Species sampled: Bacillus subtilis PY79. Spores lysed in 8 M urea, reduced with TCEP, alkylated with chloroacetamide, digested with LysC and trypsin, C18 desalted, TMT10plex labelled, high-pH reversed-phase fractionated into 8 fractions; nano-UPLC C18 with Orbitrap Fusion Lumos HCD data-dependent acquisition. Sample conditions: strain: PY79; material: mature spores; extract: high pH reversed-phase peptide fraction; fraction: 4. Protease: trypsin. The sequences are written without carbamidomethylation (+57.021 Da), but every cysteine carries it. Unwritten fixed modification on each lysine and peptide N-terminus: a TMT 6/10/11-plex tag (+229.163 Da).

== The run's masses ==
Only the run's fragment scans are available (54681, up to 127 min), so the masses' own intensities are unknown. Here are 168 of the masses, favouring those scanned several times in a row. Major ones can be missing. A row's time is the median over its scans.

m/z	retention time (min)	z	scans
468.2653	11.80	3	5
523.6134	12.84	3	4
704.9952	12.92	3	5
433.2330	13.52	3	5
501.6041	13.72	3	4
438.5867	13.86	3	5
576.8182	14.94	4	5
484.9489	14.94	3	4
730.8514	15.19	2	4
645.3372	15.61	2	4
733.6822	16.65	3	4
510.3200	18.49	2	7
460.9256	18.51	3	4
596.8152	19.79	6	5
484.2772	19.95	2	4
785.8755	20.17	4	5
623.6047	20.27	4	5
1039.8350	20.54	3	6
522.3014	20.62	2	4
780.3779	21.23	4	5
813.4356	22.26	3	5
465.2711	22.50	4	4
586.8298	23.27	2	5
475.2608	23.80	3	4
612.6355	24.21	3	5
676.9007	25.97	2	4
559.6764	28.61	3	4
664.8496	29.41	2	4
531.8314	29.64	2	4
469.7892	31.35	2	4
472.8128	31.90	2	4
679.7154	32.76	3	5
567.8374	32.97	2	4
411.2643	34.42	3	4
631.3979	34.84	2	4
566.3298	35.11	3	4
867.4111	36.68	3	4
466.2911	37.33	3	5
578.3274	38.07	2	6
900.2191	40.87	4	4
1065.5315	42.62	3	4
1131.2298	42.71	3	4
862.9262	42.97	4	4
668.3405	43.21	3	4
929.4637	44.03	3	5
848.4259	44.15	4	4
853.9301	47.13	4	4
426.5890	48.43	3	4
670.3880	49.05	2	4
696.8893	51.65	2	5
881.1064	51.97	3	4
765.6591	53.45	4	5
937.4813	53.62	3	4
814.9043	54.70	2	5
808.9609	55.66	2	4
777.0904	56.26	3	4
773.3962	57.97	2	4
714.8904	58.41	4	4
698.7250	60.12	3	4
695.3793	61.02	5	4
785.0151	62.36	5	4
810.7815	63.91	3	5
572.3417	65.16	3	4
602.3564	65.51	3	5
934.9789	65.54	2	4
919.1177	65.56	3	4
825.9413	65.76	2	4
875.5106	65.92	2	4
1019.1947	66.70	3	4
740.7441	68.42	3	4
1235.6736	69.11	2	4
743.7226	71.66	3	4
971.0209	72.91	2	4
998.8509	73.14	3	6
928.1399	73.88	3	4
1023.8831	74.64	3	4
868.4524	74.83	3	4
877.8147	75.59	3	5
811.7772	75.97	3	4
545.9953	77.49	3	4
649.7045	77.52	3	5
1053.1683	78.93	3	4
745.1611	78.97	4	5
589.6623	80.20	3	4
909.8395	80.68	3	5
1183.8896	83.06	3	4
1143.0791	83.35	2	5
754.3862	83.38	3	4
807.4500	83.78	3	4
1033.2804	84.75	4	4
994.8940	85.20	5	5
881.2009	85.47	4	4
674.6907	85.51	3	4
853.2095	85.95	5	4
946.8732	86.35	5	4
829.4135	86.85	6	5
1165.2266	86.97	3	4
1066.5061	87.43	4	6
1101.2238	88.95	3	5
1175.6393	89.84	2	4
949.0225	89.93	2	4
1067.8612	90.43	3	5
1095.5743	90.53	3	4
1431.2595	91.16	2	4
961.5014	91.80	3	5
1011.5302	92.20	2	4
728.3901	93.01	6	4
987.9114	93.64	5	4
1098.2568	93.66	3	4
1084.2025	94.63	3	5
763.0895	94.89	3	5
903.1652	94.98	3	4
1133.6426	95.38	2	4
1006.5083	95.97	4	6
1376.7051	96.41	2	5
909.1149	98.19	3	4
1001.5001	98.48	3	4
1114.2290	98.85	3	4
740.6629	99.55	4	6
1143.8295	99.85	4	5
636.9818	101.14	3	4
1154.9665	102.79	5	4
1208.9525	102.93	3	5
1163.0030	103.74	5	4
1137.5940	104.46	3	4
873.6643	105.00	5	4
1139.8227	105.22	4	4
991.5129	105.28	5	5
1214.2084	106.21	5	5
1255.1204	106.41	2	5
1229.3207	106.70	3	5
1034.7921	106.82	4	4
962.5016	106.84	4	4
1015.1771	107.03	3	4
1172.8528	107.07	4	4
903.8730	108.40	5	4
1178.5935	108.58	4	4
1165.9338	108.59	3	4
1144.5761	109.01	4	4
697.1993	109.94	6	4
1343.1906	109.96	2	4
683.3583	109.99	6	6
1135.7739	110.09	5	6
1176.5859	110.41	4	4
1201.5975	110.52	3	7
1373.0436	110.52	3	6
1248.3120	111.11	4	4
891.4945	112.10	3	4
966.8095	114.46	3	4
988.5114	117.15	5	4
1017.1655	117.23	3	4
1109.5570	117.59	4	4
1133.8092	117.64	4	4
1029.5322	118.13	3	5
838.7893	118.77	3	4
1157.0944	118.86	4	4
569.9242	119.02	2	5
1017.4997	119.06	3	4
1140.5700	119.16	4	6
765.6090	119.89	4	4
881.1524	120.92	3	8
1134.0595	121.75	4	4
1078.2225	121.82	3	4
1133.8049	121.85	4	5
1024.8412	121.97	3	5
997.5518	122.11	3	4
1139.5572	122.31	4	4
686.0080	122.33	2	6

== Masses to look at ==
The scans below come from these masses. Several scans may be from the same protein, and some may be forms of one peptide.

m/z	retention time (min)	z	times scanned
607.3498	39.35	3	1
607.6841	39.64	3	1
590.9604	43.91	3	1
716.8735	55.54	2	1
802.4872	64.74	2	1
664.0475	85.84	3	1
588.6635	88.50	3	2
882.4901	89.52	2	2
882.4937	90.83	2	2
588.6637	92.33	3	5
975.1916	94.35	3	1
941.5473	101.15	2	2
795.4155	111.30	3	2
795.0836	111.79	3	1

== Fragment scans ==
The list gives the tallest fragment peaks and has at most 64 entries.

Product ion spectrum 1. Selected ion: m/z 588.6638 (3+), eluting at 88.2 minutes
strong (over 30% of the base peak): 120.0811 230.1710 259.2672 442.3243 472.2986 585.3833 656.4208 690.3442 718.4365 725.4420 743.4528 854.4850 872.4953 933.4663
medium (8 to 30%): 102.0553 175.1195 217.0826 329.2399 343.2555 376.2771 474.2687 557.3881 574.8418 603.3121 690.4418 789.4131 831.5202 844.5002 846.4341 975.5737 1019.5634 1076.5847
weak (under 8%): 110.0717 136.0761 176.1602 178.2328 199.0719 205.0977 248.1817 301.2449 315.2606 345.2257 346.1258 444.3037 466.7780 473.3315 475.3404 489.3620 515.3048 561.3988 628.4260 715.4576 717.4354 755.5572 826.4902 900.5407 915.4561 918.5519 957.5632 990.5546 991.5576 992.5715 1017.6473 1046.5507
Annotated peaks: 175.1195: y1, 345.2257: y3, 474.2687: y4, 603.3121: y5, 690.3442: y6, 789.4131: y7, 846.4341: y8, 933.4663: y9, 1046.5507: y10, 329.2399: b1, 442.3243: b2, 718.4365: b4, 831.5202: b5, 918.5519: b6, 975.5737: b7, 915.4561: y9-H2O, 900.5407: b6-H2O, 957.5632: b7-H2O, 301.2449: a1, 561.3988: a3, 690.4418: a4, 346.1258: internal-SEE, 102.0553: immonium E, 120.0811: immonium F, 230.1710: tag ion
Best candidate: VLFEISGVSEEVAR, confident

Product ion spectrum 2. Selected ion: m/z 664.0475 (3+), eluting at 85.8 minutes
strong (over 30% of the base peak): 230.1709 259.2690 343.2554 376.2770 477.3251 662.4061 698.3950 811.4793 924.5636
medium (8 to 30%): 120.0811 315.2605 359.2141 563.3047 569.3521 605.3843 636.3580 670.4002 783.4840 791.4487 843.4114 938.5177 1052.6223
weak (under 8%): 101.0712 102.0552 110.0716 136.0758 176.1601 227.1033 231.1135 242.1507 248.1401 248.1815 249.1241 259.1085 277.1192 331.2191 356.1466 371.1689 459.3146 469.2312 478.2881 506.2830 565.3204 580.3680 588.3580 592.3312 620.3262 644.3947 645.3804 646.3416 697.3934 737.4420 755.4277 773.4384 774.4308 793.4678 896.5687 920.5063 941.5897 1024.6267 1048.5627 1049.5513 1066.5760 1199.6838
Annotated peaks: 376.2770: y1, 477.3251: y2, 605.3843: y3, 662.4061: y4, 791.4487: y5, 938.5177: y6, 1066.5760: y7, 343.2554: b1, 569.3521: b3, 698.3950: b4, 811.4793: b5, 924.5636: b6, 1052.6223: b7, 1199.6838: b8, 459.3146: y2-H2O, 588.3580: y3-NH3, 644.3947: y4-H2O, 645.3804: y4-NH3, 773.4384: y5-H2O, 920.5063: y6-H2O, 1048.5627: y7-H2O, 1049.5513: y7-NH3, 793.4678: b5-H2O, 315.2605: a1, 670.4002: a4, 783.4840: a5, 896.5687: a6, 1024.6267: a7, 227.1033: internal-PE, 242.1507: internal-LQ, 249.1241: internal-FE-CO, 259.1085: internal-FE-H2O, 277.1192: internal-FE, 356.1466: internal-PEE, 469.2312: internal-PEEL, 101.0712: immonium Q, 102.0552: immonium E, 120.0811: immonium F, 230.1709: tag ion
Best candidate: IPEELLQFEGQTK, confident

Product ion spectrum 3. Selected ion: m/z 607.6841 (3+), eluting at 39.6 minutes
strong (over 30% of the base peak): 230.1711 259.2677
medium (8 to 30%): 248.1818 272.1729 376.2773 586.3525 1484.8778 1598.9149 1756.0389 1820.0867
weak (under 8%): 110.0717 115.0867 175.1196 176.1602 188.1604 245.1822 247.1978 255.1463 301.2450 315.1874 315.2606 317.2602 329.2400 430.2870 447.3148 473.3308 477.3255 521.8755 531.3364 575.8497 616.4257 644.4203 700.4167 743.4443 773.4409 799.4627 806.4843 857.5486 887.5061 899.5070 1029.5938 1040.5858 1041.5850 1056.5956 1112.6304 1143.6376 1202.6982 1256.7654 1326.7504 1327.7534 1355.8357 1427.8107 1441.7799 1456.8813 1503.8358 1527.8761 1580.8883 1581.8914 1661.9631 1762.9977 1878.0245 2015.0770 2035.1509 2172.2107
Annotated peaks: 175.1196: y1, 272.1729: y2, 857.5486: y5, 1029.5938: y7, 329.2400: b1, 430.2870: b2, 531.3364: b3, 644.4203: b4, 255.1463: y2-NH3, 1112.6304: y8-CH4SO, 1427.8107: y11-CH4SO, 773.4409: b5-H2O, 899.5070: b7-CH4SO, 1256.7654: b8-CH4SO, 1355.8357: b9-CH4SO, 1484.8778: b10-CH4SO, 301.2450: a1, 616.4257: a4, 230.1711: tag ion
Best candidate: VTTLM(ox)GDKVEPR selected as M+1, fairly confident

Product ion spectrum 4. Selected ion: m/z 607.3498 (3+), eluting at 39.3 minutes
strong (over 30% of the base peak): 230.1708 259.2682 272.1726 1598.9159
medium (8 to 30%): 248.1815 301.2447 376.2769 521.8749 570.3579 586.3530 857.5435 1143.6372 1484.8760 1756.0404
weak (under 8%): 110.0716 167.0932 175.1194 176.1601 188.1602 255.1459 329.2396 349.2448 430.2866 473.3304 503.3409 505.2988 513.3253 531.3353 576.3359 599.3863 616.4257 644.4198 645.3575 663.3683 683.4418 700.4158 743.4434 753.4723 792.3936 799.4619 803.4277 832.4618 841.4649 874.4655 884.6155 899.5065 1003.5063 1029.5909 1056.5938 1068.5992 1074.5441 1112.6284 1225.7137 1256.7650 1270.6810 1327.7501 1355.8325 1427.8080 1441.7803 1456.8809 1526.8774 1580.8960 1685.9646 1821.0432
Annotated peaks: 175.1194: y1, 272.1726: y2, 857.5435: y5, 1029.5909: y7, 645.3575: y9²⁺, 329.2396: b1, 430.2866: b2, 531.3353: b3, 644.4198: b4, 255.1459: y2-NH3, 1112.6284: y8-CH4SO, 1225.7137: y9-CH4SO, 1427.8080: y11-CH4SO, 513.3253: b3-H2O, 899.5065: b7-CH4SO, 1256.7650: b8-CH4SO, 1355.8325: b9-CH4SO, 1484.8760: b10-CH4SO, 301.2447: a1, 503.3409: a3, 616.4257: a4, 230.1708: tag ion
Best candidate: VTTLM(ox)GDKVEPR, confident

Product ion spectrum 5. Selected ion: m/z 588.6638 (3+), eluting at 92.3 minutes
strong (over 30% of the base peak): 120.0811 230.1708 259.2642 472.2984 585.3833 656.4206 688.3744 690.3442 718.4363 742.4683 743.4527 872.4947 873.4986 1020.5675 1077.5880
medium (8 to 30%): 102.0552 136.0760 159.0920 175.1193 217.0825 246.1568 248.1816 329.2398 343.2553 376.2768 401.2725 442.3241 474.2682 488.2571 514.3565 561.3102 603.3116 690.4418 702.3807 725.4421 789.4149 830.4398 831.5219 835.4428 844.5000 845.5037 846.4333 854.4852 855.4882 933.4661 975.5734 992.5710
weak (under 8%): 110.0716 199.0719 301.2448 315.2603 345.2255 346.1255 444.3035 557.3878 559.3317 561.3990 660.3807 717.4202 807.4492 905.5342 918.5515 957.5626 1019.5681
The same precursor as scan 1, but 4 min later. The peaks in common include scan 1's y1, y3, y4, y5, y6, y7, y8 and y9.
Annotated peaks: 175.1193: y1, 246.1568: y2, 345.2255: y3, 474.2682: y4, 603.3116: y5, 690.3442: y6, 789.4149: y7, 846.4333: y8, 933.4661: y9, 329.2398: b1, 442.3241: b2, 718.4363: b4, 831.5219: b5, 918.5515: b6, 975.5734: b7, 957.5626: b7-H2O, 301.2448: a1, 561.3990: a3, 690.4418: a4, 346.1255: internal-SEE, 102.0552: immonium E, 120.0811: immonium F, 230.1708: tag ion
Best candidate: VLFEISGVSEEVAR, confident

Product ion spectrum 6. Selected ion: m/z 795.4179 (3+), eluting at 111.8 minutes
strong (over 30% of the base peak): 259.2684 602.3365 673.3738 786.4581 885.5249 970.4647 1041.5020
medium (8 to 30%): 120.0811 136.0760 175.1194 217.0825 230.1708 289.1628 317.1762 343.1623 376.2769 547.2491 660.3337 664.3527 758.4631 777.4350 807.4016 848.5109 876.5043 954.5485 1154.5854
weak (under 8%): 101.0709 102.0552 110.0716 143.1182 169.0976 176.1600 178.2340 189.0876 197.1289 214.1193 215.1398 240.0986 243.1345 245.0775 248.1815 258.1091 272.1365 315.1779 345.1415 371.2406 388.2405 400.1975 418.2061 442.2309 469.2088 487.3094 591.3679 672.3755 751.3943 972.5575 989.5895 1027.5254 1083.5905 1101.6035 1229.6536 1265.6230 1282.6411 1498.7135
Annotated peaks: 175.1194: y1, 289.1628: y2, 418.2061: y3, 547.2491: y4, 660.3337: y5, 807.4016: y6, 970.4647: y7, 1041.5020: y8, 1154.5854: y9, 1282.6411: y10, 1498.7135: y12, 388.2405: b2, 487.3094: b3, 602.3365: b4, 673.3738: b5, 786.4581: b6, 885.5249: b7, 972.5575: b8, 1101.6035: b9, 1229.6536: b10, 272.1365: y2-NH3, 400.1975: y3-H2O, 1265.6230: y10-NH3, 954.5485: b8-H2O, 1083.5905: b9-H2O, 758.4631: a6, 189.0876: internal-SE-CO, 215.1398: internal-LE-CO, 217.0825: internal-SE, 240.0986: internal-EQ-H2O, 243.1345: internal-LE, 258.1091: internal-EQ, 345.1415: internal-SEQ, 442.2309: internal-EQLA, 101.0709: immonium Q, 102.0552: immonium E, 120.0811: immonium F, 136.0760: immonium Y, 230.1708: tag ion
Best candidate: SAVDAIVSEQLAYFLEENR selected as M+1, confident

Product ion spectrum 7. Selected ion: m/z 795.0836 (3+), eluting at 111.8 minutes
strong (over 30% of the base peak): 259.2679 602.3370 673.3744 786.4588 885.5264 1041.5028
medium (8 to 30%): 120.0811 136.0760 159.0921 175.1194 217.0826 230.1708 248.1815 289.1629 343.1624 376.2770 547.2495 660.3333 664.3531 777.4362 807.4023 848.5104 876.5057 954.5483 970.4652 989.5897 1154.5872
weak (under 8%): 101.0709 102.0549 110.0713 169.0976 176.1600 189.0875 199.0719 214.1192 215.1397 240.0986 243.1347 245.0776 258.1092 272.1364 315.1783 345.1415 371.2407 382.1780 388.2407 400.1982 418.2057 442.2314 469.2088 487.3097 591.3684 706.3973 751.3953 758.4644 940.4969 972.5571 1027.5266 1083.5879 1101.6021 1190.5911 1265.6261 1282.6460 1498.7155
Annotated peaks: 175.1194: y1, 289.1629: y2, 418.2057: y3, 547.2495: y4, 660.3333: y5, 807.4023: y6, 970.4652: y7, 1041.5028: y8, 1154.5872: y9, 1282.6460: y10, 1498.7155: y12, 388.2407: b2, 487.3097: b3, 602.3370: b4, 673.3744: b5, 786.4588: b6, 885.5264: b7, 972.5571: b8, 1101.6021: b9, 272.1364: y2-NH3, 400.1982: y3-H2O, 1265.6261: y10-NH3, 954.5483: b8-H2O, 1083.5879: b9-H2O, 758.4644: a6, 189.0875: internal-SE-CO, 199.0719: internal-SE-H2O, 215.1397: internal-LE-CO, 217.0826: internal-SE, 240.0986: internal-EQ-H2O, 243.1347: internal-LE, 258.1092: internal-EQ, 345.1415: internal-SEQ, 382.1780: internal-AYF, 442.2314: internal-EQLA, 101.0709: immonium Q, 102.0549: immonium E, 120.0811: immonium F, 136.0760: immonium Y, 230.1708: tag ion
Best candidate: SAVDAIVSEQLAYFLEENR, confident

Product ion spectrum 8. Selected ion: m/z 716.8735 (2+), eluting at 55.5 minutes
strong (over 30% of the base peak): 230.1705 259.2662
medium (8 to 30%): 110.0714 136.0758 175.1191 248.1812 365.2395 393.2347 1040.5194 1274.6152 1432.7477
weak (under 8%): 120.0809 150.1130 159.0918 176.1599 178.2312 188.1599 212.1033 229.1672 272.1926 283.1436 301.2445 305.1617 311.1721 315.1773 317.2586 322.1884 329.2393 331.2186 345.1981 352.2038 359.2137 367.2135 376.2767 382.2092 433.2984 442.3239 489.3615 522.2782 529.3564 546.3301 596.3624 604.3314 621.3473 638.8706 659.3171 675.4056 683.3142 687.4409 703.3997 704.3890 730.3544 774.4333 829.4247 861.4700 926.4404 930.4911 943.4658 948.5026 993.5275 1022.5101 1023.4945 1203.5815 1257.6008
Annotated peaks: 175.1191: y1, 322.1884: y2, 659.3171: y5, 730.3544: y6, 829.4247: y7, 943.4658: y8, 1040.5194: y9, 393.2347: b1, 604.3314: b3, 703.3997: b4, 774.4333: b5, 861.4700: b6, 948.5026: b7, 305.1617: y2-NH3, 926.4404: y8-NH3, 1022.5101: y9-H2O, 1023.4945: y9-NH3, 930.4911: b7-H2O, 365.2395: a1, 675.4056: a4, 1432.7477: p, 311.1721: internal-PNV, 382.2092: internal-PNVA, 120.0809: immonium F, 136.0758: immonium Y, 230.1705: tag ion
Best candidate: YPNVASSYFR, confident

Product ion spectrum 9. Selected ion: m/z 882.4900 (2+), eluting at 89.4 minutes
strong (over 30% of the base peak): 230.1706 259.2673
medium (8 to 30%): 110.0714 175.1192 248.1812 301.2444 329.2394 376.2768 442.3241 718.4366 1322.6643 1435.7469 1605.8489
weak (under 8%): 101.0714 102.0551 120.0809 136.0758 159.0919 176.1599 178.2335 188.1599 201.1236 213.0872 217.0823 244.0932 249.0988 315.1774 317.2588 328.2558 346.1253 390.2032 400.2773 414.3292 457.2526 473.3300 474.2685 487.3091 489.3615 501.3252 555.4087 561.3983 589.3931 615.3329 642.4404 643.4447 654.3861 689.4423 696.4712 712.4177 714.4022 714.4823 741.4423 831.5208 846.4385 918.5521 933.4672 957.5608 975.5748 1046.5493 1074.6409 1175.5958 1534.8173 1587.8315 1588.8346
The same neutral mass as scan 1, in a different charge state. Recurring here: that scan's b5, b6, b7, y1, y4, y8, y9 and y10.
Annotated peaks: 175.1192: y1, 474.2685: y4, 846.4385: y8, 933.4672: y9, 1046.5493: y10, 1175.5958: y11, 1322.6643: y12, 1435.7469: y13, 329.2394: b1, 442.3241: b2, 589.3931: b3, 718.4366: b4, 831.5208: b5, 918.5521: b6, 975.5748: b7, 1074.6409: b8, 957.5608: b7-H2O, 301.2444: a1, 414.3292: a2, 561.3983: a3, 346.1253: internal-SEE, 390.2032: internal-LFE, 102.0551: immonium E, 120.0809: immonium F, 230.1706: tag ion
Best candidate: VLFEISGVSEEVAR, confident

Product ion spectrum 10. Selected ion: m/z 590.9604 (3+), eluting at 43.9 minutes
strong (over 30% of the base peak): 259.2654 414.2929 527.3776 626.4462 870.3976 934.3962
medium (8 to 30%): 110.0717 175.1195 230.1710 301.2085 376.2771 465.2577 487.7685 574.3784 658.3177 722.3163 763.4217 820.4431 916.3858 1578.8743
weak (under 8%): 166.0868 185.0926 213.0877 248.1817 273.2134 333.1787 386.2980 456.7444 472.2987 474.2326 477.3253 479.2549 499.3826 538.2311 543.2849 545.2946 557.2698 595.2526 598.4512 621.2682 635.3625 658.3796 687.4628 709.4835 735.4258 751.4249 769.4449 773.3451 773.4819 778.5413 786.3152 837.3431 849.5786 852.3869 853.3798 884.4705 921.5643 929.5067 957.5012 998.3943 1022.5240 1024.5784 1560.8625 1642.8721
Annotated peaks: none
Best candidate: not identified
A peptide near this m/z would explain some peaks: LEYQGHQLPTK, 3+, precursor 591.34. Ions: 376.2771: y1, 472.2987: b2, 477.3253: y2, 574.3784: y3, 635.3625: b3, 687.4628: y4, 763.4217: b4, 820.4431: b5, 957.5012: b6

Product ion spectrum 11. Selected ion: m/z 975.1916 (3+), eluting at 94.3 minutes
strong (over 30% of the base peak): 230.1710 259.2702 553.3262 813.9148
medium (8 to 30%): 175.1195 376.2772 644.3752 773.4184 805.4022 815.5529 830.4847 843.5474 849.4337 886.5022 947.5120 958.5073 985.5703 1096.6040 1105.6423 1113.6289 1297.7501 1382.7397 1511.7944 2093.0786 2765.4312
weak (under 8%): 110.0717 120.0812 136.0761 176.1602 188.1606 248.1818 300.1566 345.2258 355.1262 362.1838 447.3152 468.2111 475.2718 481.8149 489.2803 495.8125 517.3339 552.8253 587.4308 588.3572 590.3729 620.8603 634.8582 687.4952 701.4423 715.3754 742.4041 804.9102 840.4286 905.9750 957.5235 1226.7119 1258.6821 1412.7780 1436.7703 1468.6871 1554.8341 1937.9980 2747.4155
Annotated peaks: 175.1195: y1, 345.2258: y3, 644.3752: y6, 773.4184: y7, 886.5022: y8, 985.5703: y9, 1113.6289: y10, 1226.7119: y11, 1297.7501: y12, 1412.7780: y13, 587.4308: b1, 843.5474: b3, 495.8125: b4²⁺, 1105.6423: b5, 553.3262: b5²⁺, 634.8582: b6²⁺, 1382.7397: b7, 1511.7944: b8, 813.9148: b9²⁺, 849.4337: b10²⁺, 905.9750: b11²⁺, 1096.6040: y10-NH3, 804.9102: b9-H2O²⁺, 805.4022: b9-NH3²⁺, 840.4286: b10-H2O²⁺, 687.4952: a2, 815.5529: a3, 300.1566: internal-DAI, 120.0812: immonium F, 136.0761: immonium Y, 230.1710: tag ion
Best candidate: KQQFDYNEDAIQVLEGLEAVR, confident

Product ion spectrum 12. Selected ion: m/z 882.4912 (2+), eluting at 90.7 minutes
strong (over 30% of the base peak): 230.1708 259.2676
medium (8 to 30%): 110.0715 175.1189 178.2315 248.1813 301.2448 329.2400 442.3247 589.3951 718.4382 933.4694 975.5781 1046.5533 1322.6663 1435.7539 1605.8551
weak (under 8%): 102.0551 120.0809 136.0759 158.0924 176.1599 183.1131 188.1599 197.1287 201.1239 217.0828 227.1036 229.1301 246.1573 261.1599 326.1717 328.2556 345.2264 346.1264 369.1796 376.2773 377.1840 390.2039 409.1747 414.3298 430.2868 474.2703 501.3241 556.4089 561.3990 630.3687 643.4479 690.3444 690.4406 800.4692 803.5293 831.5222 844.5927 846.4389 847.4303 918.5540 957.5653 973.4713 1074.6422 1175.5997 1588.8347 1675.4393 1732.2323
The same neutral mass as scan 1, at another charge, but 3 min later. Recurring here: that scan's b7, y1, y3, y4, y6, y8, y9 and y10.
Annotated peaks: 175.1189: y1, 246.1573: y2, 345.2264: y3, 474.2703: y4, 690.3444: y6, 846.4389: y8, 933.4694: y9, 1046.5533: y10, 1175.5997: y11, 1322.6663: y12, 1435.7539: y13, 329.2400: b1, 442.3247: b2, 589.3951: b3, 718.4382: b4, 831.5222: b5, 918.5540: b6, 975.5781: b7, 1074.6422: b8, 158.0924: y1-NH3, 229.1301: y2-NH3, 957.5653: b7-H2O, 301.2448: a1, 414.3298: a2, 561.3990: a3, 690.4406: a4, 803.5293: a5, 183.1131: internal-IS-H2O, 201.1239: internal-IS, 217.0828: internal-SE, 261.1599: internal-LF, 346.1264: internal-SEE, 390.2039: internal-LFE, 102.0551: immonium E, 120.0809: immonium F, 230.1708: tag ion
Best candidate: VLFEISGVSEEVAR, confident

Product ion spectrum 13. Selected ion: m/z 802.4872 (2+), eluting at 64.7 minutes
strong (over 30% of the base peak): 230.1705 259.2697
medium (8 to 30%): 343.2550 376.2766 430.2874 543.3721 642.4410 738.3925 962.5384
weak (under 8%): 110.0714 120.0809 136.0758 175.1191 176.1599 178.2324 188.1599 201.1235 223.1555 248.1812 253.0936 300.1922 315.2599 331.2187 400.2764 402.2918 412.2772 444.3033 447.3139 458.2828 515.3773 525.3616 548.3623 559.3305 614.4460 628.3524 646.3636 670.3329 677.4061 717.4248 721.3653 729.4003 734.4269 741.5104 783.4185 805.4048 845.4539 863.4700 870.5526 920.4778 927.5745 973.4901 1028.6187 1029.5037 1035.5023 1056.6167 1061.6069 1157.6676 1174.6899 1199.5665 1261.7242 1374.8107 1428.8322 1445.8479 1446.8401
Annotated peaks: 376.2766: y1, 447.3139: y2, 548.3623: y3, 677.4061: y4, 734.4269: y5, 863.4700: y6, 962.5384: y7, 1061.6069: y8, 1174.6899: y9, 1261.7242: y10, 343.2550: b1, 430.2874: b2, 543.3721: b3, 642.4410: b4, 741.5104: b5, 870.5526: b6, 927.5745: b7, 1056.6167: b8, 1157.6676: b9, 845.4539: y6-H2O, 412.2772: b2-H2O, 525.3616: b3-H2O, 315.2599: a1, 402.2918: a2, 515.3773: a3, 614.4460: a4, 1028.6187: a8, 300.1922: internal-SLV, 230.1705: tag ion
Best candidate: LSLVVEGETAK, confident

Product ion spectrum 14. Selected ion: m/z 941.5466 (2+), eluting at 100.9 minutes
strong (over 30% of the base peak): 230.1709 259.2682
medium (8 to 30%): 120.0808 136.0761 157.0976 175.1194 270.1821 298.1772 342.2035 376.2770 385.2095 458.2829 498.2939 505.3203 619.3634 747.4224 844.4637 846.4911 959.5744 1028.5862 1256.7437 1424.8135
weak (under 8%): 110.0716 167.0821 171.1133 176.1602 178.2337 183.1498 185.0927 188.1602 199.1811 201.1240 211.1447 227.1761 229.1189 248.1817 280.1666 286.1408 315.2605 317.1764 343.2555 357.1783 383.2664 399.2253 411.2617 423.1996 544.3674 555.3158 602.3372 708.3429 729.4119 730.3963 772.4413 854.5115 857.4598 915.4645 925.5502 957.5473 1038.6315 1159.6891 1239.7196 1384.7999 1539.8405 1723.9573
Annotated peaks: 175.1194: y1, 854.5115: y8, 925.5502: y9, 1038.6315: y10, 1424.8135: y14, 1539.8405: y15, 343.2555: b1, 458.2829: b2, 602.3372: b4, 844.4637: b6, 957.5473: b7, 1028.5862: b8, 315.2605: a1, 230.1709: tag ion
Best candidate: LN(deam)GSIELAPLIGLADR, fairly confident

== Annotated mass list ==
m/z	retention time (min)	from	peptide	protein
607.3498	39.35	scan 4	VTTLM(ox)GDKVEPR	parE
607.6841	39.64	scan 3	VTTLM(ox)GDKVEPR selected as M+1	parE
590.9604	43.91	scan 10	unassigned	-
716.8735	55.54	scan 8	YPNVASSYFR	hisG
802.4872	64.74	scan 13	LSLVVEGETAK	hisG
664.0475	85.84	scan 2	IPEELLQFEGQTK	parE
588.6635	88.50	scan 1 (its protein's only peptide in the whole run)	VLFEISGVSEEVAR	rplP (rests on one peptide)
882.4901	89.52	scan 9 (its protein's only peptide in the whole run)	VLFEISGVSEEVAR	rplP (rests on one peptide)
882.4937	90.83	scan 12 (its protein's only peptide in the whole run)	VLFEISGVSEEVAR	rplP (rests on one peptide)
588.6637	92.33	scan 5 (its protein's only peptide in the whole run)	VLFEISGVSEEVAR	rplP (rests on one peptide)
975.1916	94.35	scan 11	KQQFDYNEDAIQVLEGLEAVR	parE
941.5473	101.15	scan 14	LN(deam)GSIELAPLIGLADR	hisG
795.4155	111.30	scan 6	SAVDAIVSEQLAYFLEENR selected as M+1	parE
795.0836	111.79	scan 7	SAVDAIVSEQLAYFLEENR	parE

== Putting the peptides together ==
- Scans 2, 3, 4, 6, 7 and 11: 4 peptides of DNA topoisomerase 4 subunit B (parE, Q59192). These scans cover residues 4-24, 328-340, 350-368 and 614-625 of its 655 residues.
- Scans 8, 13 and 14: 3 peptides of ATP phosphoribosyltransferase (hisG, O34520). These scans cover residues 118-127, 138-153 and 203-213 of its 213 residues.